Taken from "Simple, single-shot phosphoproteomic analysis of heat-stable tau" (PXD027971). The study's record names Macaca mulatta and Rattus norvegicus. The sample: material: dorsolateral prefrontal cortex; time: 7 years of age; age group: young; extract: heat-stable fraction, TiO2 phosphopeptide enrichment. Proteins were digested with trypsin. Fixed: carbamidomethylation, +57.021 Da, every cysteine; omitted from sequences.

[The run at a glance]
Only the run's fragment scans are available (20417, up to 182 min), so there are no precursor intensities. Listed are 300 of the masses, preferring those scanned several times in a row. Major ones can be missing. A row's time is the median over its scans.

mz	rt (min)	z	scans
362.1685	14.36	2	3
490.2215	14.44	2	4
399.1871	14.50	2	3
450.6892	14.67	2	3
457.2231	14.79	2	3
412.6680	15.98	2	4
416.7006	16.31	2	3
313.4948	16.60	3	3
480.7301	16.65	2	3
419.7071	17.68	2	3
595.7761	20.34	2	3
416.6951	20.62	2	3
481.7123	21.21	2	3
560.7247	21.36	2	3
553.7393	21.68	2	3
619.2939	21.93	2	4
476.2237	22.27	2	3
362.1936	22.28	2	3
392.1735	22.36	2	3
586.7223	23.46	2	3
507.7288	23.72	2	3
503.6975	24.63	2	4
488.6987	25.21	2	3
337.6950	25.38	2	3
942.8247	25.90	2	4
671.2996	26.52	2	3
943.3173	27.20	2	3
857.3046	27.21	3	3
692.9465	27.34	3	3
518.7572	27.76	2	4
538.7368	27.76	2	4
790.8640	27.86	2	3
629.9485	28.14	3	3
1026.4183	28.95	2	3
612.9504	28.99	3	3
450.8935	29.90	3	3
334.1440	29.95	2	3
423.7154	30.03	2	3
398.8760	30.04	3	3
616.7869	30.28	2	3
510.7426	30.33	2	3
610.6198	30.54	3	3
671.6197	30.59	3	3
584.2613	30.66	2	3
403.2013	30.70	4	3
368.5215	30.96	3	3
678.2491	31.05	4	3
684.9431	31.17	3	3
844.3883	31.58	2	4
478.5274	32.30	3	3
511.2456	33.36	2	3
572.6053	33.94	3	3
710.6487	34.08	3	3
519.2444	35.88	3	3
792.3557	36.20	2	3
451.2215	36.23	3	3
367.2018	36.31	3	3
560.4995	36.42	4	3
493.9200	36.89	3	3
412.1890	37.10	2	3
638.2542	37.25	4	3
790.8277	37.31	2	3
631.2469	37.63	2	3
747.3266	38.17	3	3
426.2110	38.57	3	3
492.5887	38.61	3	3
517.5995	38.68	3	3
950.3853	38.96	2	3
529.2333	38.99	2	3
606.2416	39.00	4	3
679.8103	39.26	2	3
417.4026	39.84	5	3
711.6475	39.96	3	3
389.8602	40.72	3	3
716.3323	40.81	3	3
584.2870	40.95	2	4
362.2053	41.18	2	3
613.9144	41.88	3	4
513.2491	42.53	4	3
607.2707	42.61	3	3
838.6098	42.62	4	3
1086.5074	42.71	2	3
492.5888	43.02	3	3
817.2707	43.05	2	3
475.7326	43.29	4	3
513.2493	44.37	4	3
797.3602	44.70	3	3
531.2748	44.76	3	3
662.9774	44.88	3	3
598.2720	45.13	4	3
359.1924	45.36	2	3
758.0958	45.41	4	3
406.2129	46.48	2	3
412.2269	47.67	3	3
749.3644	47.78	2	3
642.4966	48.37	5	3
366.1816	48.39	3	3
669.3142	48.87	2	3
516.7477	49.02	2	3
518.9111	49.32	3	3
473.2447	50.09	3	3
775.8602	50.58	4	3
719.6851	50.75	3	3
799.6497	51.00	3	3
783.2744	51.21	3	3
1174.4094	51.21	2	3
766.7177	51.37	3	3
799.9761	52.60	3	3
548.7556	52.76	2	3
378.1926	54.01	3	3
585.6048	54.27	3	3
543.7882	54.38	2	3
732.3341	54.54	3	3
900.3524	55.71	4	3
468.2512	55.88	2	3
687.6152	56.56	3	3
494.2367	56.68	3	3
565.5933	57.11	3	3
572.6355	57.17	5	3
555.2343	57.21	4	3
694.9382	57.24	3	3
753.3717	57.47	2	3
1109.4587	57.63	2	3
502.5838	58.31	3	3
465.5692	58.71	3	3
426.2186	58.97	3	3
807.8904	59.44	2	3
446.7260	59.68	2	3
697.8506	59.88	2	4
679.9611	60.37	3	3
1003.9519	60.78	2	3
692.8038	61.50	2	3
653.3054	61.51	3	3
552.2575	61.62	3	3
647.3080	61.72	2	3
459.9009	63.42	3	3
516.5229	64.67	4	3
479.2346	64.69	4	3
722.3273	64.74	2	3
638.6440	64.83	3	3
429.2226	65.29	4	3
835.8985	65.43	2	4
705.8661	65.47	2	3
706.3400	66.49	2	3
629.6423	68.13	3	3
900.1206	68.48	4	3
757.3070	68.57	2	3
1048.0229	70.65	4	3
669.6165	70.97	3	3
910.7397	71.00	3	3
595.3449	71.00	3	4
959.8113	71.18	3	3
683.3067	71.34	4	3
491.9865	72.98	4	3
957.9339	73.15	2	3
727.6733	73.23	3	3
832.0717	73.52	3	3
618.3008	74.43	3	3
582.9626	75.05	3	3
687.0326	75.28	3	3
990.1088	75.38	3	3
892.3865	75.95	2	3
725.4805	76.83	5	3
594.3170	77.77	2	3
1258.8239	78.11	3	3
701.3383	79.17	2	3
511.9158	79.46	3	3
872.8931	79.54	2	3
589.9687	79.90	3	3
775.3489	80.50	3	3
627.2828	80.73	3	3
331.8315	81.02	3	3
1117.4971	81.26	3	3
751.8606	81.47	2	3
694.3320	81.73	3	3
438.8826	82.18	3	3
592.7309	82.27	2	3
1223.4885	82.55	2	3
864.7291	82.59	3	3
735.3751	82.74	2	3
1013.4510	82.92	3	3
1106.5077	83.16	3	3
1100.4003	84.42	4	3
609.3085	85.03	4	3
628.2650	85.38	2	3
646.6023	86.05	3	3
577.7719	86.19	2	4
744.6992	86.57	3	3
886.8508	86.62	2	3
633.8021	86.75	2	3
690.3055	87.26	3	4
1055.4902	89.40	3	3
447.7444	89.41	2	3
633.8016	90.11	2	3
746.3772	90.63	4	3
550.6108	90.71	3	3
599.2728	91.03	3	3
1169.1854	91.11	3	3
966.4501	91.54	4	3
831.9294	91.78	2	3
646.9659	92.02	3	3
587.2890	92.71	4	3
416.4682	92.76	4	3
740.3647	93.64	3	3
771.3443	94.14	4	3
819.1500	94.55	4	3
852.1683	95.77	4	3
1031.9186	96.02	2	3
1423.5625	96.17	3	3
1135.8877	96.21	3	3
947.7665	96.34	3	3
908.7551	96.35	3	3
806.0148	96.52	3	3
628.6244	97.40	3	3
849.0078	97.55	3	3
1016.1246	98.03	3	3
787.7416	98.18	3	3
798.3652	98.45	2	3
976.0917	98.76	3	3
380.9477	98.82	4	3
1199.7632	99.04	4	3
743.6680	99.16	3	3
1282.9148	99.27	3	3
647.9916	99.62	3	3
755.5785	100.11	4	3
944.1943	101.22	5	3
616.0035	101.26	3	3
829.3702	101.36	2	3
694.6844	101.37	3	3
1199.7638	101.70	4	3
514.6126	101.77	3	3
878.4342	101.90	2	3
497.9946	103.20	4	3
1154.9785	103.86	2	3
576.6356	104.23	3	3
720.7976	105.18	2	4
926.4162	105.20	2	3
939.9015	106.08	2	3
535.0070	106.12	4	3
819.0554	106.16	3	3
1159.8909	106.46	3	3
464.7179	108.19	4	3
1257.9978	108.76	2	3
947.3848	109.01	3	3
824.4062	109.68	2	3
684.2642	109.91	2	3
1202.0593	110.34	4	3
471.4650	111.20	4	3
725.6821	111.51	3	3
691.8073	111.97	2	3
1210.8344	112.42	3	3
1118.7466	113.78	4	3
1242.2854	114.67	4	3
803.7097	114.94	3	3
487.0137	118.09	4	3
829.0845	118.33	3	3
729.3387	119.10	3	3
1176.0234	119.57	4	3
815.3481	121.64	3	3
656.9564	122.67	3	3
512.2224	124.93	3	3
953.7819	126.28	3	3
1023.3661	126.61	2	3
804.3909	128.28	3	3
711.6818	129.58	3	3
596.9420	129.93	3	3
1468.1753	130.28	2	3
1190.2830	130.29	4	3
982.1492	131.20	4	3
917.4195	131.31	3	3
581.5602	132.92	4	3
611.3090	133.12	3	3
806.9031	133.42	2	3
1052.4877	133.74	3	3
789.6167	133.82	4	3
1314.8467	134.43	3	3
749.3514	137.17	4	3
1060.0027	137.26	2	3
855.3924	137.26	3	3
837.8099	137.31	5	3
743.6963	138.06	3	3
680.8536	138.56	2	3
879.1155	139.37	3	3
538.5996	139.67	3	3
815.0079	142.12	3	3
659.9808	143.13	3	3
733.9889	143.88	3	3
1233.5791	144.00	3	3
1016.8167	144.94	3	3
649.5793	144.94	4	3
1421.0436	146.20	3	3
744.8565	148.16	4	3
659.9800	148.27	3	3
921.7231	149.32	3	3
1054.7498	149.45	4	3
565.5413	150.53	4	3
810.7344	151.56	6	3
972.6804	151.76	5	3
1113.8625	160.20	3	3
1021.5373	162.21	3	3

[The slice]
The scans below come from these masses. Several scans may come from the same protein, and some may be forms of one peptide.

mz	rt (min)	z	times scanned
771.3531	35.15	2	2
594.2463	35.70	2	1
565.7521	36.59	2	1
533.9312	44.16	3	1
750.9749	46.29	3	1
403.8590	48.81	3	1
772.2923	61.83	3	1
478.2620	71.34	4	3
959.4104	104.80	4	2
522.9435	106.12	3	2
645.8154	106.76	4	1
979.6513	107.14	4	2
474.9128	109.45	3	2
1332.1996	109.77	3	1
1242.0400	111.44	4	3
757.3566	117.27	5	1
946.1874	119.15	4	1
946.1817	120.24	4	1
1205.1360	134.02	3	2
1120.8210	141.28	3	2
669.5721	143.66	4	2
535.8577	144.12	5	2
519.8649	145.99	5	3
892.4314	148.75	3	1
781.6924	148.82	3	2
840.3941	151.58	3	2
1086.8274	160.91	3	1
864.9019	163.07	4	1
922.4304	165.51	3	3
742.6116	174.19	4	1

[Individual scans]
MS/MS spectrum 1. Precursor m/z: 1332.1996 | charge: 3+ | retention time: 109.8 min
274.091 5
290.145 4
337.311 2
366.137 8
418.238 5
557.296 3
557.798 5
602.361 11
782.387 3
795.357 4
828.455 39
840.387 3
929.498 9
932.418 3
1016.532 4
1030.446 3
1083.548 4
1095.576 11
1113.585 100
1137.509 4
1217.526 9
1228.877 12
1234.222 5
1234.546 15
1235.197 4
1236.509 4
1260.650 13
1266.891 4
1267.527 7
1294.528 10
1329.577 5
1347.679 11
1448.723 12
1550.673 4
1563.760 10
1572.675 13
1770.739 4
Fragment assignments: y2+ at 290.145, y3+ at 418.238, y5+ at 602.361, y7+ at 828.455, y8+ at 929.498, y9+ at 1016.532, y10+ at 1113.585, y10++ at 557.296, y11+ at 1260.650, y12+ at 1347.679, y13+ at 1448.723, y14+ at 1563.760, y14++ at 782.387, y10-H2O+ at 1095.576, b16-H3PO4+ at 1770.739
Best candidate: GFADS(+79.97)LEQTNHEKDSES(+79.97)S(+79.97)NDDTSFPSTPEAIKDR
Posterior probability: 20%
Next best: GFADSLEQTNHEKDS(+79.97)ES(+79.97)S(+79.97)NDDTSFPSTPEAIKDR 15%; GFADS(+79.97)LEQTNHEKDS(+79.97)ESS(+79.97)NDDTSFPSTPEAIKDR 10%; GFADS(+79.97)LEQTNHEKDS(+79.97)ES(+79.97)SNDDTSFPSTPEAIKDR 10%; something else 45%
These differ only in where the modification sits.

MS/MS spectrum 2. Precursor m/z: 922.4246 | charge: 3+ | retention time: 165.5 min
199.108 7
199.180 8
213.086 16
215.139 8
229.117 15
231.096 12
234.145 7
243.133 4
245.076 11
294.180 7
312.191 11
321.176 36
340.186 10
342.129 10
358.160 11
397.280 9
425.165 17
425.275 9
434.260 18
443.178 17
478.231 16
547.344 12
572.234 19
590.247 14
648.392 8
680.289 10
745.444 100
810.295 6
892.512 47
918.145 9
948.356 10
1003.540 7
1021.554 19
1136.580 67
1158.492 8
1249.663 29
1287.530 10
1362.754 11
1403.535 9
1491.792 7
Fragment assignments: y2+ at 234.145, y3+ at 321.176, y4+ at 434.260, y5+ at 547.344, y6+ at 648.392, y7+ at 745.444, y8+ at 892.512, y9+ at 1021.554, y10+ at 1136.580, y11+ at 1249.663, y12+ at 1362.754, y13+ at 1491.792, b2+ at 231.096, b12+ at 1403.535, y9-H2O+ at 1003.540, b2-H2O+ at 213.086, b3-H2O+ at 342.129, b4-H2O+ at 443.178, b5-H2O+ at 590.247, internal PT at 199.108, internal TL at 215.139, internal ID at 229.117, internal IE at 243.133, internal DE at 245.076, internal PTL-H2O at 294.180, internal PTL at 312.191, internal PIE at 340.186, internal IDE at 358.160, internal PTLI at 425.275
Best candidate: ETETFSDSS(+79.97)PIEIIDEFPTLISSK
Posterior probability: 70%
Next best: ETETFSDS(+79.97)SPIEIIDEFPTLISSK 20%
These differ only in where the modification sits.

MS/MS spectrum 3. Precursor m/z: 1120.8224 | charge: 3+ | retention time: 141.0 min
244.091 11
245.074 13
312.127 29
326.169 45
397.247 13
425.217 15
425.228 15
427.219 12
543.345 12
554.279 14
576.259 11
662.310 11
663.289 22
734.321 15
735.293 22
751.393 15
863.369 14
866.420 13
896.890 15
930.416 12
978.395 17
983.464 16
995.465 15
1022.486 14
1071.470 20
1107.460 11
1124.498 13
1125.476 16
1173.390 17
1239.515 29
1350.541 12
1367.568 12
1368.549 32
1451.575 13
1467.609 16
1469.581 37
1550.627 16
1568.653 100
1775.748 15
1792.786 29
Fragment assignments: y5+ at 576.259, y6+ at 663.289, y7+ at 734.321, y8+ at 863.369, y9+ at 978.395, y10+ at 1125.476, y12+ at 1368.549, y13+ at 1467.609, y16+ at 1792.786, y16++ at 896.890, b7+ at 751.393, b8+ at 866.420, b9+ at 995.465, b10+ at 1124.498, b11+ at 1239.515, b13+ at 1469.581, b13++ at 735.293, b14+ at 1568.653, y10-H2O+ at 1107.460, y12-H2O+ at 1350.541, y16-NH3+ at 1775.748, b13-H2O+ at 1451.575, b14-H2O+ at 1550.627, internal EN at 244.091, internal ED at 245.074, internal PDL at 326.169, internal PDLVE at 554.279
Best candidate: APKPEDIDEEDDDVPDLVENFDEASKNEAN(+0.98)
Posterior probability: 80%
Next best: APKPEDIDEEDDDVPDLVENFDEASKN(+0.98)EAN 20%
These differ only in where the modification sits.

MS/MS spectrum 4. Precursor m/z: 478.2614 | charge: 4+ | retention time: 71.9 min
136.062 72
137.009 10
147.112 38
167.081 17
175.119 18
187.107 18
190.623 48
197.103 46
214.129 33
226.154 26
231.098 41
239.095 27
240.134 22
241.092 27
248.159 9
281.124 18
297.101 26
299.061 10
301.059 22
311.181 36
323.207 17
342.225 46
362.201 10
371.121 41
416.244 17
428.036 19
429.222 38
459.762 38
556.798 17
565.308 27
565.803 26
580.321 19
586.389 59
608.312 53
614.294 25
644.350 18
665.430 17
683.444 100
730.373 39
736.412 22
Fragment assignments: y1+ at 147.112, y2+ at 248.159, y5+ at 586.389, y6+ at 683.444, y6++ at 342.225, b2+ at 214.129, b3+ at 311.181, b6+ at 608.312, b7+ at 736.412, b11++ at 614.294, y6-H2O+ at 665.430, b2-NH3+ at 197.103, b8-H2O++ at 416.244, b9-H3PO4++ at 459.762, b11-H3PO4++ at 565.308, a6+ at 580.321, internal PK at 226.154, internal PPK at 323.207
Best candidate: GRPPAEKLS(+79.97)PNPPKLTK
Posterior probability: 99%

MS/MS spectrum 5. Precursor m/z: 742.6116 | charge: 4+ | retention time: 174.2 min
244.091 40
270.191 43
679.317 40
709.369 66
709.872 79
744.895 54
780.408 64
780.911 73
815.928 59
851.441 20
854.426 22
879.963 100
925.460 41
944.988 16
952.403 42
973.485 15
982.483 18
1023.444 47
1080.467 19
Fragment assignments: y12++ at 709.369, y13++ at 744.895, y14++ at 780.408, y15++ at 815.928, y16++ at 851.441, y17++ at 879.963, b2+ at 270.191, b5+ at 679.317, b8+ at 952.403, b9+ at 1023.444, b10+ at 1080.467, b8-H3PO4+ at 854.426, b9-H3PO4+ at 925.460, b10-H3PO4+ at 982.483, internal GEG at 244.091, y12++ isotope at 709.872, y14++ isotope at 780.911
Best candidate: RLS(+79.97)LESEGAGEGAAAAPELSALEEAFRR
Posterior probability: 80%
Next best: RLSLES(+79.97)EGAGEGAAAAPELSALEEAFRR 10%
These differ only in where the modification sits.

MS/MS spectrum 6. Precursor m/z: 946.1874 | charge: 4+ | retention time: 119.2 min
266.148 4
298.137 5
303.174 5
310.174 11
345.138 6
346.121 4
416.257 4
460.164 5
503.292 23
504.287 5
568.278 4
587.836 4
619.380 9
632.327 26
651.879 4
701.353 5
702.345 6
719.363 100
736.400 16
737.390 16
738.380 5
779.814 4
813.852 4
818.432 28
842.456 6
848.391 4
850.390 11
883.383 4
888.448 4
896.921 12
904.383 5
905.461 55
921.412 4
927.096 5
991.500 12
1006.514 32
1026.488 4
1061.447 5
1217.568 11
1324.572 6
Fragment assignments: y2+ at 303.174, y3+ at 416.257, y4+ at 503.292, y5+ at 632.327, y6+ at 719.363, y7+ at 818.432, y8+ at 905.461, y9+ at 1006.514, y10++ at 568.278, y28+++ at 1061.447, b6+ at 736.400, y6-H2O+ at 701.353, y6-NH3+ at 702.345, y8-NH3+ at 888.448, internal DET at 346.121
Best candidate: KTQQLHPVLQKPS(+79.97)VFGDDSDDDDETSVSESLQR at M+1
Posterior probability: 30%
Next best: KTQQLHPVLQKPSVFGDDS(+79.97)DDDDETSVSESLQR at M+1 20%; KTQQ(+0.98)LHPVLQKPS(+79.97)VFGDDSDDDDETSVSESLQR 15%; KTQ(+0.98)QLHPVLQKPS(+79.97)VFGDDSDDDDETSVSESLQR 15%; something else 20%

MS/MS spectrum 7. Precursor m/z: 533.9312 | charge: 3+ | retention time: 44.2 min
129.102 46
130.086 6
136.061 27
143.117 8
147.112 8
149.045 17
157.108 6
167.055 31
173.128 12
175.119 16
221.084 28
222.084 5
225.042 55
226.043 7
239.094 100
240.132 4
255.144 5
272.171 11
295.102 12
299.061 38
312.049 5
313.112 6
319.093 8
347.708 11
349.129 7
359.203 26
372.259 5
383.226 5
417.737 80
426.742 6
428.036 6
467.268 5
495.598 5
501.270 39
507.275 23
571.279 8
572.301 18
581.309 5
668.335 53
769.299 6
Fragment assignments: y1+ at 175.119, y2+ at 272.171, y3+ at 359.203, y5+ at 571.279, y6+ at 668.335, b5+ at 467.268, b7++ at 347.708, b8++ at 383.226, y1-H2O+ at 157.108, y2-NH3+ at 255.144, b9-H3PO4++ at 417.737, b12-H3PO4++ at 572.301, parent-H3PO4+++ at 501.270, internal APA at 240.132
Best candidate: RAPAAARAS(+79.97)PPDSPR
Posterior probability: 99%

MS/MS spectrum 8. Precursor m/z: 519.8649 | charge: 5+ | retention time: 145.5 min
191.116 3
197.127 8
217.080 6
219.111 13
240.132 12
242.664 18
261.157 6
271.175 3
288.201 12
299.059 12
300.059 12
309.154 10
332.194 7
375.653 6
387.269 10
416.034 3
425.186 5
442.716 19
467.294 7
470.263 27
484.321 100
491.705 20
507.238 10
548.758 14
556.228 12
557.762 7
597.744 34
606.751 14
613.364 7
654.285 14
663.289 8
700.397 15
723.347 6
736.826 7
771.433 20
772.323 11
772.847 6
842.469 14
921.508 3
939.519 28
Fragment assignments: y2+ at 288.201, y3+ at 387.269, y4+ at 484.321, y4++ at 242.664, y5+ at 613.364, y6+ at 700.397, y7+ at 771.433, y8+ at 842.469, y9+ at 939.519, y9++ at 470.263, b9++ at 491.705, b10++ at 556.228, b11++ at 606.751, b12++ at 663.289, b13++ at 736.826, y2-NH3+ at 271.175, y4-NH3+ at 467.294, y9-H2O+ at 921.508, b7-H2O++ at 375.653, b8-H2O++ at 425.186, b9-H3PO4++ at 442.716, b10-H3PO4++ at 507.238, b11-H3PO4++ at 557.762, b11-H2O++ at 597.744, b12-H2O++ at 654.285, internal FA-CO at 191.116, internal PV at 197.127, internal SE at 217.080, internal FA at 219.111, internal PAA at 240.132, internal LF at 261.157, internal LFA at 332.194
Best candidate: RRGSSGS(+79.97)VDETLFALPAASEPVIR
Posterior probability: 35%
Next best: RRGS(+79.97)SGSVDETLFALPAASEPVIR 30%; RRGSS(+79.97)GSVDETLFALPAASEPVIR 30%
These differ only in where the modification sits.

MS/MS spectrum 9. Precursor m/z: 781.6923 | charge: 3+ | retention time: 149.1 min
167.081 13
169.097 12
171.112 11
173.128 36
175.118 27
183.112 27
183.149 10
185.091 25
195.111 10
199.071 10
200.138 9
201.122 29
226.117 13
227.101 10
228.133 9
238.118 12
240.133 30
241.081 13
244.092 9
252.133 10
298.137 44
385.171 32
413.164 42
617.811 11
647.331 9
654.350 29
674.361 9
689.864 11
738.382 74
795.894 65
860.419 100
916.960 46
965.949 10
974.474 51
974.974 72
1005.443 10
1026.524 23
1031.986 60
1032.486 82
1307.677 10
Fragment assignments: y1+ at 175.118, y9++ at 617.811, y10++ at 674.361, y11++ at 738.382, y12++ at 795.894, y13++ at 860.419, y14++ at 916.960, y15++ at 974.474, y16++ at 1031.986, y15-NH3++ at 965.949, b2-H3PO4+ at 183.112, b3-H3PO4+ at 298.137, b4-H3PO4+ at 413.164, internal DQ at 244.092, y15++ isotope at 974.974, y16++ isotope at 1032.486
Best candidate: S(+79.97)IDDLEDQLYQQLEQNRR
Posterior probability: 99%

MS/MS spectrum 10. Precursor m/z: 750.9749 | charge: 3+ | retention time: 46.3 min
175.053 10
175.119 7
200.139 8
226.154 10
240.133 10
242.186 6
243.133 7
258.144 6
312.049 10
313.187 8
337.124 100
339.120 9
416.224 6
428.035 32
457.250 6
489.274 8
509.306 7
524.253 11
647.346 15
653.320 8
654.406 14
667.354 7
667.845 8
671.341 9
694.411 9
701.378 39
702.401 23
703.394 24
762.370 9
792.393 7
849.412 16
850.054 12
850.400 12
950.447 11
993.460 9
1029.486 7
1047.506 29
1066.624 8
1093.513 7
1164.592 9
Fragment assignments: y1+ at 175.119, y4+ at 489.274, y6+ at 647.346, y7+ at 762.370, y8+ at 849.412, y9+ at 950.447, y10+ at 1047.506, y10++ at 524.253, y10-H2O+ at 1029.486, internal ASV-H2O at 240.133, internal ASV at 258.144
Best candidate: MSPM(+15.99)GTASGSNS(+79.97)PTSDSASVQR
Posterior probability: 30%
Next best: M(+15.99)S(+79.97)PMGTASGSNSPTSDSASVQR 25%; M(+15.99)SPMGTASGSNS(+79.97)PTSDSASVQR 20%; something else 25%
These differ only in where the modification sits.

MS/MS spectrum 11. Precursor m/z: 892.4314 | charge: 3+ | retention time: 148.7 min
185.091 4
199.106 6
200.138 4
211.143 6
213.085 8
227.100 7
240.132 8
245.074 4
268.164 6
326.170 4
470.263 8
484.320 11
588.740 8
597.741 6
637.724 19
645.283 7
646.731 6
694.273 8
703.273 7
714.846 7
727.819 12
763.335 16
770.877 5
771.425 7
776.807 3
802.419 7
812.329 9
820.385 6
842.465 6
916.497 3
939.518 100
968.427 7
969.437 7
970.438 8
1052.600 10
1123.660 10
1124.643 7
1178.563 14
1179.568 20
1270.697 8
Fragment assignments: y4+ at 484.320, y7+ at 771.425, y8+ at 842.465, y9+ at 939.518, y9++ at 470.263, y10+ at 1052.600, y12+ at 1270.697, b11++ at 646.731, b12++ at 703.273, b13++ at 776.807, b14++ at 812.329, b11-H3PO4++ at 597.741, b11-H2O++ at 637.724, b12-H2O++ at 694.273, b13-H3PO4++ at 727.819, b14-H3PO4++ at 763.335, internal EP-CO at 199.106, internal LP at 211.143, internal EP at 227.100, internal PAA at 240.132, internal DE at 245.074, internal EPV at 326.170
Best candidate: RRGS(+79.97)S(+79.97)GSVDETLFALPAASEPVIR
Posterior probability: 20%
Next best: RRGS(+79.97)SGS(+79.97)VDETLFALPAASEPVIR 20%; RRGSS(+79.97)GS(+79.97)VDETLFALPAASEPVIR 20%; RRGS(+79.97)SGSVDET(+79.97)LFALPAASEPVIR 10%; something else 30%
These differ only in where the modification sits.

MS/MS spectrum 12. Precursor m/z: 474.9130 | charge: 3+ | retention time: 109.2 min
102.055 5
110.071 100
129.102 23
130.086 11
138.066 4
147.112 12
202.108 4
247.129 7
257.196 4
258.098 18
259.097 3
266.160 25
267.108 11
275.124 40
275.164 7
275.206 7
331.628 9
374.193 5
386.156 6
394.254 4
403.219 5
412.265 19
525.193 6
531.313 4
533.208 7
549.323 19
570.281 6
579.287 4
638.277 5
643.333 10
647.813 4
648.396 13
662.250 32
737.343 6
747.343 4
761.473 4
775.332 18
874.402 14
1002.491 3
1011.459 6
Fragment assignments: y1+ at 147.112, y2+ at 275.206, y3+ at 412.265, y4+ at 549.323, y4++ at 275.164, y5+ at 648.396, y6+ at 761.473, y10++ at 643.333, b2+ at 275.124, b2++ at 138.066, b4+ at 533.208, b4++ at 267.108, b5+ at 662.250, b5++ at 331.628, b6+ at 775.332, b7+ at 874.402, b8+ at 1011.459, y1-H2O+ at 129.102, y1-NH3+ at 130.086, y2-H2O+ at 257.196, y3-H2O+ at 394.254, y4-H2O+ at 531.313, b3-H2O+ at 386.156, a2+ at 247.129, a6+ at 747.343, internal HK at 266.160, internal VHH at 374.193, internal HHK at 403.219, internal HEEE at 525.193, immonium E at 102.055, immonium H at 110.071
Best candidate: HHEEEIVHHKK
Posterior probability: 99%

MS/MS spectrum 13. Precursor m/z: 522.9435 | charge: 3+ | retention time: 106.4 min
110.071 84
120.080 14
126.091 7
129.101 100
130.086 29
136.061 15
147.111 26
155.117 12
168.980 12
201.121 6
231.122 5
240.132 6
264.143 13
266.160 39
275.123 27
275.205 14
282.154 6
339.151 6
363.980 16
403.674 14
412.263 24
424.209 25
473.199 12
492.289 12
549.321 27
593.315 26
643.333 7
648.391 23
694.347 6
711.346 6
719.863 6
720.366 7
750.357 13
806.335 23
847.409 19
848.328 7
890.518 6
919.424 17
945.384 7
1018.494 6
Relative to scan 12, the neutral mass is about 144.09 Da heavier. The peaks in common include scan 12's y1+, y2+, y3+, y4+, y5+ and y10++. Moved by the same mass, divided by the ion's charge: that scan's b4++ to 339.151 (b5++ here), b5+ to 806.335 (b6+ here), b5++ to 403.674 (b6++ here), b6+ to 919.424 (b7+ here), b7+ to 1018.494 (b8+ here).
Fragment assignments: y1+ at 147.111, y2+ at 275.205, y3+ at 412.263, y4+ at 549.321, y5+ at 648.391, y7+ at 890.518, y10++ at 643.333, y11++ at 719.863, b2+ at 282.154, b5++ at 339.151, b6+ at 806.335, b6++ at 403.674, b7+ at 919.424, b8+ at 1018.494, y1-H2O+ at 129.101, y1-NH3+ at 130.086, y11-NH3++ at 711.346, b2-H2O+ at 264.143, internal HK at 266.160, internal HH at 275.123, immonium H at 110.071, y11++ isotope at 720.366
Best candidate: KH(+15.99)HEEEIVHHKK
Posterior probability: 75%
Next best: something else 25%

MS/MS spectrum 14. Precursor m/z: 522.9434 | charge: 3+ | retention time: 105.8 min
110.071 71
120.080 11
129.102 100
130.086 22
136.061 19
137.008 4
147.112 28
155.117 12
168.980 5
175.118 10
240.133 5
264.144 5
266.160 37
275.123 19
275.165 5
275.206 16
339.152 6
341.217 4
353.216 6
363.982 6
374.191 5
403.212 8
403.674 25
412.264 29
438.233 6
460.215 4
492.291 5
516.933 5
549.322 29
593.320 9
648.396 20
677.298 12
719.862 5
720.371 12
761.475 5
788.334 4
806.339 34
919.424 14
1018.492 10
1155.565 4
Fragment assignments: y1+ at 147.112, y2+ at 275.206, y3+ at 412.264, y4+ at 549.322, y4++ at 275.165, y5+ at 648.396, y6+ at 761.475, y11++ at 719.862, b2+ at 266.160, b5+ at 677.298, b5++ at 339.152, b6+ at 806.339, b6++ at 403.674, b7+ at 919.424, b7++ at 460.215, b8+ at 1018.492, y1-H2O+ at 129.102, y1-NH3+ at 130.086, b6-H2O+ at 788.334, parent-H2O+++ at 516.933, internal HH at 275.123, internal VHH at 374.191, immonium H at 110.071
Best candidate: KHH(+15.99)EEEIVHHKK
Posterior probability: 45%
Next best: KH(+15.99)HEEEIVHHKK 20%; something else 35%
These differ only in where the modification sits.

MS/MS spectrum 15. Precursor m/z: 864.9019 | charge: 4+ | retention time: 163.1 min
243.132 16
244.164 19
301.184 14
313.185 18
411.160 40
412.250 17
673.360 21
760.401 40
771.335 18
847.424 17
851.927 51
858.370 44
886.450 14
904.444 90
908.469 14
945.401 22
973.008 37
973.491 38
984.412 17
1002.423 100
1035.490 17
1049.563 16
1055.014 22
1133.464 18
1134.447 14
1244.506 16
Fragment assignments: y2+ at 244.164, y3+ at 411.160, y6+ at 771.335, y7+ at 858.370, y8+ at 945.401, y9+ at 1002.423, y10+ at 1133.464, b3+ at 301.184, b15++ at 851.927, b16++ at 908.469, y3-H3PO4+ at 313.185, y4-H3PO4+ at 412.250, y6-H3PO4+ at 673.360, y7-H3PO4+ at 760.401, y8-H3PO4+ at 847.424, y9-H3PO4+ at 904.444, y9-H2O+ at 984.412, y10-H3PO4+ at 1035.490, internal EL at 243.132
Best candidate: AKTPLVDRDLTEFSELEYSEMGSSFNVS(+79.97)PK
Posterior probability: 90%

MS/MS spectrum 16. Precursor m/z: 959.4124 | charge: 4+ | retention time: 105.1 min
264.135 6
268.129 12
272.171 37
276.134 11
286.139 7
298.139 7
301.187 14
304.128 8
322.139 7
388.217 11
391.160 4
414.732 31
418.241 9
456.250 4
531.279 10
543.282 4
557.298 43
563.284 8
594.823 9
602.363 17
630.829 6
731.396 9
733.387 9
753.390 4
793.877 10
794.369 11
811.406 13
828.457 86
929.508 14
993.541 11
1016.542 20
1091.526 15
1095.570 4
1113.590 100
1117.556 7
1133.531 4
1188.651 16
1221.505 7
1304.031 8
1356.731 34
Fragment assignments: y3+ at 418.241, y5+ at 602.363, y6+ at 731.396, y7+ at 828.457, y7++ at 414.732, y8+ at 929.508, y9+ at 1016.542, y10+ at 1113.590, y10++ at 557.298, y11++ at 630.829, b3+ at 276.134, b4+ at 391.160, y8-H2O++ at 456.250, y10-H2O+ at 1095.570, internal PST-H2O at 268.129, internal PST at 286.139, internal PEA at 298.139
Best candidate: GFADS(+79.97)LEQTNHEKDSESSNDDTSFPSTPEAIKDR
Posterior probability: 15%
Next best: GFADSLEQTNHEKDSESS(+79.97)NDDTSFPSTPEAIKDR 15%; GFADSLEQTNHEKDS(+79.97)ESSNDDTSFPSTPEAIKDR 15%; GFADSLEQTNHEKDSES(+79.97)SNDDTSFPSTPEAIKDR 15%; something else 40%
These differ only in where the modification sits.

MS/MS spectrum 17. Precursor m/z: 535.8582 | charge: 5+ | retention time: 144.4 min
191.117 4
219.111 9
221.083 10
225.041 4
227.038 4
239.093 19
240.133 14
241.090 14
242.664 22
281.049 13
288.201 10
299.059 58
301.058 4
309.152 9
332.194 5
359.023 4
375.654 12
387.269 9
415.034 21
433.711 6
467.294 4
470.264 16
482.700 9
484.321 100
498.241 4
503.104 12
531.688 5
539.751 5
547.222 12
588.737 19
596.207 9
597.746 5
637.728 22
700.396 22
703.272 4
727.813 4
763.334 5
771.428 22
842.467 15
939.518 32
Fragment assignments: y2+ at 288.201, y3+ at 387.269, y4+ at 484.321, y4++ at 242.664, y6+ at 700.396, y7+ at 771.428, y8+ at 842.467, y9+ at 939.518, y9++ at 470.264, b9++ at 531.688, b10++ at 596.207, b12++ at 703.272, y4-NH3+ at 467.294, b7-H3PO4++ at 375.654, b9-H3PO4++ at 482.700, b10-H3PO4++ at 547.222, b11-H3PO4++ at 597.746, b11-H2O++ at 637.728, b13-H3PO4++ at 727.813, b14-H3PO4++ at 763.334, internal FA-CO at 191.117, internal FA at 219.111, internal PAA at 240.133, internal LFA at 332.194
Best candidate: RRGS(+79.97)SGS(+79.97)VDETLFALPAASEPVIR
Posterior probability: 35%
Next best: RRGSS(+79.97)GS(+79.97)VDETLFALPAASEPVIR 35%; RRGS(+79.97)S(+79.97)GSVDETLFALPAASEPVIR 30%
These differ only in where the modification sits.

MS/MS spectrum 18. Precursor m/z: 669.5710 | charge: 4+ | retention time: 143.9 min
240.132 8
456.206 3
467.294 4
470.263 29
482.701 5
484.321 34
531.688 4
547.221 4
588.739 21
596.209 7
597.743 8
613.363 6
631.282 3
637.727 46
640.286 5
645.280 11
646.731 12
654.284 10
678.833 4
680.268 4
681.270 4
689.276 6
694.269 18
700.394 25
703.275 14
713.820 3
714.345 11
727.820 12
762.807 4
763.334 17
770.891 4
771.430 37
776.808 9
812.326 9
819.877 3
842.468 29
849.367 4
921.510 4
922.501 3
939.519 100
Fragment assignments: y4+ at 484.321, y5+ at 613.363, y6+ at 700.394, y7+ at 771.430, y8+ at 842.468, y9+ at 939.519, y9++ at 470.263, b9++ at 531.688, b10++ at 596.209, b11++ at 646.731, b12++ at 703.275, b13++ at 776.808, b14++ at 812.326, y4-NH3+ at 467.294, y9-H2O+ at 921.510, y9-NH3+ at 922.501, b8-H3PO4+ at 849.367, b9-H3PO4++ at 482.701, b10-H3PO4++ at 547.221, b11-H3PO4++ at 597.743, b11-H2O++ at 637.727, b12-H3PO4++ at 654.284, b12-H2O++ at 694.269, b13-H3PO4++ at 727.820, b14-H3PO4++ at 763.334, b15-H3PO4++ at 819.877, internal PAA at 240.132, internal PAASE at 456.206
Best candidate: RRGS(+79.97)SGS(+79.97)VDETLFALPAASEPVIR
Posterior probability: 40%
Next best: RRGSS(+79.97)GS(+79.97)VDETLFALPAASEPVIR 35%; RRGS(+79.97)S(+79.97)GSVDETLFALPAASEPVIR 20%
These differ only in where the modification sits.

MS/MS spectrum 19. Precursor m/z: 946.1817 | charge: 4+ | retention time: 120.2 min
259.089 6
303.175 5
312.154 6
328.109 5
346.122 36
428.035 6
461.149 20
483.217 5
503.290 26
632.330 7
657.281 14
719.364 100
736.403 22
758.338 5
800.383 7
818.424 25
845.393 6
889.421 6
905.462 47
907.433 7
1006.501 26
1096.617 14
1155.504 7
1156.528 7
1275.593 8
Fragment assignments: y2+ at 303.175, y4+ at 503.290, y5+ at 632.330, y6+ at 719.364, y7+ at 818.424, y8+ at 905.462, y9+ at 1006.501, b6+ at 736.403, internal DET-H2O at 328.109, internal DET at 346.122, internal DDET at 461.149
Best candidate: KTQQLHPVLQKPS(+79.97)VFGDDSDDDDETSVSESLQR at M+1
Posterior probability: 45%
Next best: KTQQLHPVLQKPSVFGDDS(+79.97)DDDDETSVSESLQR at M+1 35%; KTQQLHPVLQ(+0.98)KPS(+79.97)VFGDDSDDDDETSVSESLQR 10%

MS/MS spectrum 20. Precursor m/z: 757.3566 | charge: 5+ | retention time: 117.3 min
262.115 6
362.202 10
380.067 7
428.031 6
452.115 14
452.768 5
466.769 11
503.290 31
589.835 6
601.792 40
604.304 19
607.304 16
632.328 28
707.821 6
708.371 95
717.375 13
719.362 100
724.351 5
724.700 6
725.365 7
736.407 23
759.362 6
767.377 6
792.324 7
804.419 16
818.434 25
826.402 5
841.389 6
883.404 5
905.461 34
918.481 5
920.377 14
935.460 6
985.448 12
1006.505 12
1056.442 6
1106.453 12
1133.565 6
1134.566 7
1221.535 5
Fragment assignments: y4+ at 503.290, y5+ at 632.328, y6+ at 719.362, y7+ at 818.434, y8+ at 905.461, y9+ at 1006.505, b6+ at 736.407, b8++ at 466.769
Best candidate: KTQQLHPVLQKPS(+79.97)VFGDDSDDDDETSVSESLQR at M+2
Posterior probability: 55%
Next best: KTQQLHPVLQKPSVFGDDS(+79.97)DDDDETSVSESLQR at M+2 30%; something else 15%
These differ only in where the modification sits.

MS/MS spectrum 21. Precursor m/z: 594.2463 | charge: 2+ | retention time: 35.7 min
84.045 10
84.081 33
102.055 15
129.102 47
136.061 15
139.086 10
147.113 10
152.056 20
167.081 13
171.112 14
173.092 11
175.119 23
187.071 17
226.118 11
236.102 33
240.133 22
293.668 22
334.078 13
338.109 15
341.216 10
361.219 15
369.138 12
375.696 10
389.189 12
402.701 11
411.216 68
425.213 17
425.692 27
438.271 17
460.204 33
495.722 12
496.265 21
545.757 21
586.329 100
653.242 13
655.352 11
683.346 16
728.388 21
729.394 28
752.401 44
Fragment assignments: y1+ at 175.119, y3+ at 361.219, y5+ at 586.329, y5++ at 293.668, y7++ at 425.692, b2+ at 171.112, b3+ at 338.109, y6-H3PO4+ at 655.352, y7-H3PO4+ at 752.401, y8-H3PO4++ at 460.204, y9-H3PO4++ at 495.722, b3-H3PO4+ at 240.133, immonium Q-NH3 at 84.045
Best candidate: VAS(+79.97)PS(+79.97)PQSVR
Posterior probability: 99%

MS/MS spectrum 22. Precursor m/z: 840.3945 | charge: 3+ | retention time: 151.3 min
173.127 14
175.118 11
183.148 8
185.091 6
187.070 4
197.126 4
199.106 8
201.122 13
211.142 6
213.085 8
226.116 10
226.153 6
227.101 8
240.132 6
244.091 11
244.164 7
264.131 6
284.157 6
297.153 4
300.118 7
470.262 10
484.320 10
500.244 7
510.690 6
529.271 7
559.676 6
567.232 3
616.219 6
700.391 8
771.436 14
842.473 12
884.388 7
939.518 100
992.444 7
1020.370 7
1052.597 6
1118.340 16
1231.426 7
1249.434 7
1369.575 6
Fragment assignments: y1+ at 175.118, y4+ at 484.320, y6+ at 700.391, y7+ at 771.436, y8+ at 842.473, y9+ at 939.518, y9++ at 470.262, y10+ at 1052.597, b11+ at 1249.434, b10-H2O+ at 1118.340, b10-H2O++ at 559.676, b11-H2O+ at 1231.426, b11-H2O++ at 616.219, b13-H3PO4+ at 1369.575, internal LP-CO at 183.148, internal PV at 197.126, internal EP-CO at 199.106, internal LP at 211.142, internal EP at 227.101, internal PAA at 240.132
Best candidate: RGSS(+79.97)GS(+79.97)VDETLFALPAASEPVIR
Posterior probability: 30%
Next best: RGS(+79.97)SGS(+79.97)VDETLFALPAASEPVIR 30%; RGS(+79.97)S(+79.97)GSVDETLFALPAASEPVIR 25%; something else 15%
These differ only in where the modification sits.

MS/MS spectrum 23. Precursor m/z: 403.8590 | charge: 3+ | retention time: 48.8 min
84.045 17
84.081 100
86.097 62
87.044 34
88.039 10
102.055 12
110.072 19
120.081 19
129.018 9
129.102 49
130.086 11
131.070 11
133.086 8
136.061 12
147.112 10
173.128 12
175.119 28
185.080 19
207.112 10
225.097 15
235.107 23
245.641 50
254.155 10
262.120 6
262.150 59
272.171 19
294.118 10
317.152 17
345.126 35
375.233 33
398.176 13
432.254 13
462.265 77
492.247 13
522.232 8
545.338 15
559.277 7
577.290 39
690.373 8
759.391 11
Fragment assignments: y1+ at 175.119, y2+ at 262.150, y3+ at 375.233, y4+ at 462.265, y5+ at 577.290, y6+ at 690.373, y5-H2O+ at 559.277, y7-H3PO4+ at 759.391, y9-H3PO4++ at 492.247, immonium K-NH3 at 84.081, immonium L/I at 86.097, immonium D at 88.039, immonium H at 110.072
Best candidate: KSHS(+79.97)LDSLSR
Posterior probability: 55%
Next best: KS(+79.97)HSLDSLSR 40%
These differ only in where the modification sits.

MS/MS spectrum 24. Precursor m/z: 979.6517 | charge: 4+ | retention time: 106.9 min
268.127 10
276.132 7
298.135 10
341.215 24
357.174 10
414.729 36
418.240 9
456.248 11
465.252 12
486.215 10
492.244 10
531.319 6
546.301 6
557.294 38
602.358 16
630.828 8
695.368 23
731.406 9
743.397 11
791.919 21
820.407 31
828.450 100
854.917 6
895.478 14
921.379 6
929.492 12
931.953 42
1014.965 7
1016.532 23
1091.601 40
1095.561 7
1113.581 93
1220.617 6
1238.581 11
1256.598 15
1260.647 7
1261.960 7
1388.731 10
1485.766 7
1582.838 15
Fragment assignments: y3+ at 418.240, y4+ at 531.319, y5+ at 602.358, y6+ at 731.406, y7+ at 828.450, y7++ at 414.729, y8+ at 929.492, y8++ at 465.252, y9+ at 1016.532, y10+ at 1113.581, y10++ at 557.294, y11+ at 1260.647, y11++ at 630.828, b3+ at 276.132, y8-H2O++ at 456.248, y10-H2O+ at 1095.561, internal PEA at 298.135
Best candidate: GFADS(+79.97)LEQTNHEKDSES(+79.97)SNDDTSFPSTPEAIKDR at M+1
Posterior probability: 10%
Next best: GFADS(+79.97)LEQTNHEKDSESS(+79.97)NDDTSFPSTPEAIKDR at M+1 10%; GFADS(+79.97)LEQTNHEKDS(+79.97)ESSNDDTSFPSTPEAIKDR at M+1 10%; GFADS(+79.97)LEQTNHEKDSESSNDDTS(+79.97)FPSTPEAIKDR at M+1 10%; something else 60%
These differ only in where the modification sits.

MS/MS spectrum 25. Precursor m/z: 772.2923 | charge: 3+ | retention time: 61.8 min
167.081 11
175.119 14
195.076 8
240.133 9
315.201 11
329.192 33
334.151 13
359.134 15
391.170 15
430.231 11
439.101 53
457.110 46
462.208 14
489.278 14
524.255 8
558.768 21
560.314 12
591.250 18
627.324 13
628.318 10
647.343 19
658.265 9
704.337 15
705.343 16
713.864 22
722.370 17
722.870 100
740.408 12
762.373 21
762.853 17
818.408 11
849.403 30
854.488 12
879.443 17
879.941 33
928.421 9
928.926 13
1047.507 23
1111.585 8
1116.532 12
Fragment assignments: y1+ at 175.119, y4+ at 489.278, y5+ at 560.314, y6+ at 647.343, y7+ at 762.373, y8+ at 849.403, y10+ at 1047.507, y10++ at 524.255, y11-H3PO4+ at 1116.532, y11-H3PO4++ at 558.768, b7-H3PO4+ at 658.265
Best candidate: MS(+79.97)PMGTASGSNS(+79.97)PTSDSASVQR
Posterior probability: 55%
Next best: MSPMGTAS(+79.97)GSNS(+79.97)PTSDSASVQR 10%; MSPMGTASGS(+79.97)NS(+79.97)PTSDSASVQR 10%; MSPMGT(+79.97)ASGSNS(+79.97)PTSDSASVQR 10%; something else 15%
These differ only in where the modification sits.

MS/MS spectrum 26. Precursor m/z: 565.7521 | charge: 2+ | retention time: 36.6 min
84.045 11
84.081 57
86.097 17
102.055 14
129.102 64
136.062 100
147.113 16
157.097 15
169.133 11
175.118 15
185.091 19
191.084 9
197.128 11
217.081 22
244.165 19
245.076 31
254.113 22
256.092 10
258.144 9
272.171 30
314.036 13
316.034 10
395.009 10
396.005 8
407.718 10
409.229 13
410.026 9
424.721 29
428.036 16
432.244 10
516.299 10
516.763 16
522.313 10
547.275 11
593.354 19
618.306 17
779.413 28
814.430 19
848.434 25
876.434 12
Fragment assignments: y1+ at 175.118, y2+ at 272.171, y3+ at 409.229, y4+ at 522.313, y5+ at 593.354, y7+ at 779.413, b2+ at 185.091, y8-H3PO4+ at 848.434, y8-H3PO4++ at 424.721, b3-H3PO4+ at 254.113, a2+ at 157.097, parent-H3PO4++ at 516.763, immonium E-H2O at 84.045, immonium L/I at 86.097, immonium E at 102.055
Best candidate: SPS(+79.97)GEALHPR
Posterior probability: 99%

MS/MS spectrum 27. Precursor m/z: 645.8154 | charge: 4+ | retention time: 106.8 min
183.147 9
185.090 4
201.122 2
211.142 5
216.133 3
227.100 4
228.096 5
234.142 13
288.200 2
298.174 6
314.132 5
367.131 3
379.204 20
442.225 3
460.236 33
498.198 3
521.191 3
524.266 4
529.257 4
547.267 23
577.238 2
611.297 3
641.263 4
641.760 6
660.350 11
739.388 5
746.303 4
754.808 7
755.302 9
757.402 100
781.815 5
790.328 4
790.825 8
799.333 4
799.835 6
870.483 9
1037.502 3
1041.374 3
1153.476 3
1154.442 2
Fragment assignments: y2+ at 234.142, y4+ at 460.236, y5+ at 547.267, y6+ at 660.350, y7+ at 757.402, y7++ at 379.204, y8+ at 870.483, b3+ at 367.131, b10++ at 577.238, b11++ at 641.263, b15++ at 799.333, y2-H2O+ at 216.133, y4-H2O+ at 442.225, y5-H2O+ at 529.257, y7-H2O+ at 739.388, b14-H2O++ at 754.808, b14-NH3++ at 755.302, b15-H2O++ at 790.328, b15-NH3++ at 790.825, internal LP-CO at 183.147, internal SP at 185.090, internal LS at 201.122, internal LP at 211.142, internal PE at 227.100, internal PLS at 298.174, internal SPE at 314.132, internal PLSPE at 524.266, internal PLSPES at 611.297, b11++ isotope at 641.760, b15++ isotope at 799.835
Best candidate: HNDGKEEN(+0.98)DIQTGSALLPLSPESK
Posterior probability: 65%
Next best: HN(+0.98)DGKEENDIQTGSALLPLSPESK 15%; something else 20%
These differ only in where the modification sits.

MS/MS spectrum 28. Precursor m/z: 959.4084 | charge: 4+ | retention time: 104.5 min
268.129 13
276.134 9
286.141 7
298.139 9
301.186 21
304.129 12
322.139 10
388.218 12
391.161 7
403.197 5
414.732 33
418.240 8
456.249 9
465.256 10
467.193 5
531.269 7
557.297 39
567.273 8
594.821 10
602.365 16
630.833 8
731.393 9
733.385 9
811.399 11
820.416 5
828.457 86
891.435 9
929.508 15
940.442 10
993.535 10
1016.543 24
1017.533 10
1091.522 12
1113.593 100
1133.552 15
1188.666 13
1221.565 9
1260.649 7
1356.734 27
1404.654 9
Fragment assignments: y3+ at 418.240, y5+ at 602.365, y7+ at 828.457, y7++ at 414.732, y8+ at 929.508, y8++ at 465.256, y9+ at 1016.543, y10+ at 1113.593, y10++ at 557.297, y11+ at 1260.649, y11++ at 630.833, y17++ at 940.442, b3+ at 276.134, b4+ at 391.161, y8-H2O++ at 456.249, internal PST-H2O at 268.129, internal PST at 286.141, internal PEA at 298.139
Best candidate: GFADSLEQTNHEKDS(+79.97)ESSNDDTSFPSTPEAIKDR
Posterior probability: 20%
Next best: GFADS(+79.97)LEQTNHEKDSESSNDDTSFPSTPEAIKDR 20%; GFADSLEQTNHEKDSES(+79.97)SNDDTSFPSTPEAIKDR 20%; GFADSLEQT(+79.97)NHEKDSESSNDDTSFPSTPEAIKDR 10%; something else 30%
These differ only in where the modification sits.

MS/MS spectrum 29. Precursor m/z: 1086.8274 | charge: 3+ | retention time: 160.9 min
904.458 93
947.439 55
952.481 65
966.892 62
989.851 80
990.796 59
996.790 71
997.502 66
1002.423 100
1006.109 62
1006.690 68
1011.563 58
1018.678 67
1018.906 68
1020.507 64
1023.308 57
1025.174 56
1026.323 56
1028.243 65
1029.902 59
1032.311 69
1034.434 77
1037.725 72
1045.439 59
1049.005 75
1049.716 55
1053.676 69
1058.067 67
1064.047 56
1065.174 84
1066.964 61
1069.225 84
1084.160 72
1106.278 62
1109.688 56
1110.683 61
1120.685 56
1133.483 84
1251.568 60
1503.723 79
Fragment assignments: y9+ at 1002.423, y10+ at 1133.483, b9+ at 1011.563, b13+ at 1503.723, y9-H3PO4+ at 904.458, y12-H3PO4+ at 1251.568
Best candidate: TPLVDRDLTEFSELEYSEMGSSFNVS(+79.97)PK at M+1
Posterior probability: 40%
Next best: TPLVDRDLTEFSELEYSEMGSS(+79.97)FNVSPK at M+1 15%; TPLVDRDLTEFSELEYSEMGS(+79.97)SFNVSPK at M+1 5%; something else 40%
These differ only in where the modification sits.

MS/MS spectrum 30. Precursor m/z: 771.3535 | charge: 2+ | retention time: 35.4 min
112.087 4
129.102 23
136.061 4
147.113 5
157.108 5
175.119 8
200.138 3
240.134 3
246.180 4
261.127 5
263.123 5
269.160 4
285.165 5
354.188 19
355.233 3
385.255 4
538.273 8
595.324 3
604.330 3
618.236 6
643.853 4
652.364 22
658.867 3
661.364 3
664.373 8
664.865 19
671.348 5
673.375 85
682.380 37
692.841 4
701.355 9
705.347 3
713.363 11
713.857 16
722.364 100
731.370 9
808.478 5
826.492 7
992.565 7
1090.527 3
Fragment assignments: y1+ at 175.119, y3+ at 385.255, y7+ at 826.492, y9+ at 1090.527, b2+ at 285.165, y1-H2O+ at 157.108, y7-H2O+ at 808.478, y9-H3PO4+ at 992.565, b3-H3PO4+ at 354.188, b5-H3PO4+ at 618.236, parent-H3PO4++ at 722.364, immonium R-NH3 at 112.087
Best candidate: RQS(+79.97)PS(+79.97)PSTRPIR
Posterior probability: 40%
Next best: RQS(+79.97)PSPST(+79.97)RPIR 25%; RQS(+79.97)PSPS(+79.97)TRPIR 25%
These differ only in where the modification sits.

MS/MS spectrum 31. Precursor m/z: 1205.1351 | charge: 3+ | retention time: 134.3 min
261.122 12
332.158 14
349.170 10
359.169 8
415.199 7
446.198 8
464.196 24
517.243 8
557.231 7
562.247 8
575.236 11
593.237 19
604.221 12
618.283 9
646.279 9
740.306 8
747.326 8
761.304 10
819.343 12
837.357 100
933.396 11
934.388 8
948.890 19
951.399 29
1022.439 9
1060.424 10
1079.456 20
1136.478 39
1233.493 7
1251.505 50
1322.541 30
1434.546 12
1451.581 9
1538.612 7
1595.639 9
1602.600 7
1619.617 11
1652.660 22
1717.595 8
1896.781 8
Fragment assignments: none made
Best candidate: no peptide assigned

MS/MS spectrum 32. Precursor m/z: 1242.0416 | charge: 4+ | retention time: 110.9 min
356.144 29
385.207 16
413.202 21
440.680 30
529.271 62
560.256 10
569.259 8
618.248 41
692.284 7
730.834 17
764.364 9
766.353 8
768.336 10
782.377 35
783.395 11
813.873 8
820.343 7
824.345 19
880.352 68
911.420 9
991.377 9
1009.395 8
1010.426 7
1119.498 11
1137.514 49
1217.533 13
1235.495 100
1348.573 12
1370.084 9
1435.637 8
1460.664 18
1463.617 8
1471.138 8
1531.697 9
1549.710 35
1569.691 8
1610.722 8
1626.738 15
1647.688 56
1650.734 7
Fragment assignments: none made
Best candidate: not identified

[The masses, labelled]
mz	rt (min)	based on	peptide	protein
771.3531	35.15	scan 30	RQS(+79.97)PS(+79.97)PSTRPIR (site uncertain)	SRRM1
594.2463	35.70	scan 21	VAS(+79.97)PS(+79.97)PQSVR	SRRM1
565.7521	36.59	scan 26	SPS(+79.97)GEALHPR	AHSG
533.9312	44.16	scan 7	RAPAAARAS(+79.97)PPDSPR	RIMS1
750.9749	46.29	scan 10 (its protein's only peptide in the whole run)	MSPM(+15.99)GTASGSNS(+79.97)PTSDSASVQR (only a guess)	ZFAND5, if the peptide is right (rests on one peptide)
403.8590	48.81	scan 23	KSHS(+79.97)LDSLSR (site uncertain)	CCDC177
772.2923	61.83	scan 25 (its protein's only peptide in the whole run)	MS(+79.97)PMGTASGSNS(+79.97)PTSDSASVQR (site uncertain)	ZFAND5 (rests on one peptide)
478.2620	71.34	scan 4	GRPPAEKLS(+79.97)PNPPKLTK	SMARCA2
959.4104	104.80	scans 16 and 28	GFADSLEQTNHEKDS(+79.97)ESSNDDTSFPSTPEAIKDR (only a guess)	RTN4, if the peptide is right
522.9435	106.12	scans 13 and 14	KH(+15.99)HEEEIVHHKK (uncertain)	ATP5IF1, if the peptide is right
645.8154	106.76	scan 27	HNDGKEEN(+0.98)DIQTGSALLPLSPESK (uncertain)	PTPRZ1, if the peptide is right
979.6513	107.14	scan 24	GFADS(+79.97)LEQTNHEKDSES(+79.97)SNDDTSFPSTPEAIKDR at M+1 (only a guess)	RTN4, if the peptide is right
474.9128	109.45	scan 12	HHEEEIVHHKK	ATP5IF1
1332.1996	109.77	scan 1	GFADS(+79.97)LEQTNHEKDSES(+79.97)S(+79.97)NDDTSFPSTPEAIKDR (only a guess)	RTN4, if the peptide is right
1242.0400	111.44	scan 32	unlabelled	-
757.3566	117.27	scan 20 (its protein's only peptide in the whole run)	KTQQLHPVLQKPS(+79.97)VFGDDSDDDDETSVSESLQR at M+2 (site uncertain)	NSRP1 (rests on one peptide)
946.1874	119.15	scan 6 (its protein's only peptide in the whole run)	KTQQLHPVLQKPS(+79.97)VFGDDSDDDDETSVSESLQR at M+1 (only a guess)	NSRP1, if the peptide is right (rests on one peptide)
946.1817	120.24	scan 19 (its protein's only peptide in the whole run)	KTQQLHPVLQKPS(+79.97)VFGDDSDDDDETSVSESLQR at M+1 (modification uncertain)	NSRP1 (rests on one peptide)
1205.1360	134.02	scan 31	unlabelled	-
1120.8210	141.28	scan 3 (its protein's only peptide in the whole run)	APKPEDIDEEDDDVPDLVENFDEASKNEAN(+0.98) (site uncertain)	BTF3L4 (rests on one peptide)
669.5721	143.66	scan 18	RRGS(+79.97)SGS(+79.97)VDETLFALPAASEPVIR (site uncertain)	RTN4
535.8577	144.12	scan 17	RRGS(+79.97)SGS(+79.97)VDETLFALPAASEPVIR (site uncertain)	RTN4
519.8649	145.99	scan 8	RRGSSGS(+79.97)VDETLFALPAASEPVIR (site uncertain)	RTN4
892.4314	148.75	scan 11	RRGS(+79.97)S(+79.97)GSVDETLFALPAASEPVIR (only a guess)	RTN4, if the peptide is right
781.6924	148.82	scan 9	S(+79.97)IDDLEDQLYQQLEQNRR	TPM1
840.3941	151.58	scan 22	RGSS(+79.97)GS(+79.97)VDETLFALPAASEPVIR (site uncertain)	RTN4
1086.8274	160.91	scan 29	TPLVDRDLTEFSELEYSEMGSSFNVS(+79.97)PK at M+1 (only a guess)	RTN4, if the peptide is right
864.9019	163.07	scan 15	AKTPLVDRDLTEFSELEYSEMGSSFNVS(+79.97)PK	RTN4
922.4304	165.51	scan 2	ETETFSDSS(+79.97)PIEIIDEFPTLISSK (site uncertain)	RTN4
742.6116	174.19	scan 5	RLS(+79.97)LESEGAGEGAAAAPELSALEEAFRR (site uncertain)	TPPP

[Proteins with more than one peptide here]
- Scans 2, 8, 15, 17, 18 and 22: 4 peptides of Reticulon (RTN4, F6UZQ6). These scans cover residues 178-201, 281-310 and 856-879 of its 1193 residues. Scans 1, 11, 16, 24, 28 and 29 may belong here too.
- Scans 21 and 30: 2 peptides of Serine/arginine repetitive matrix protein 1 (SRRM1, F7FWH8). These scans cover residues 713-724 and 738-747 of its 906 residues.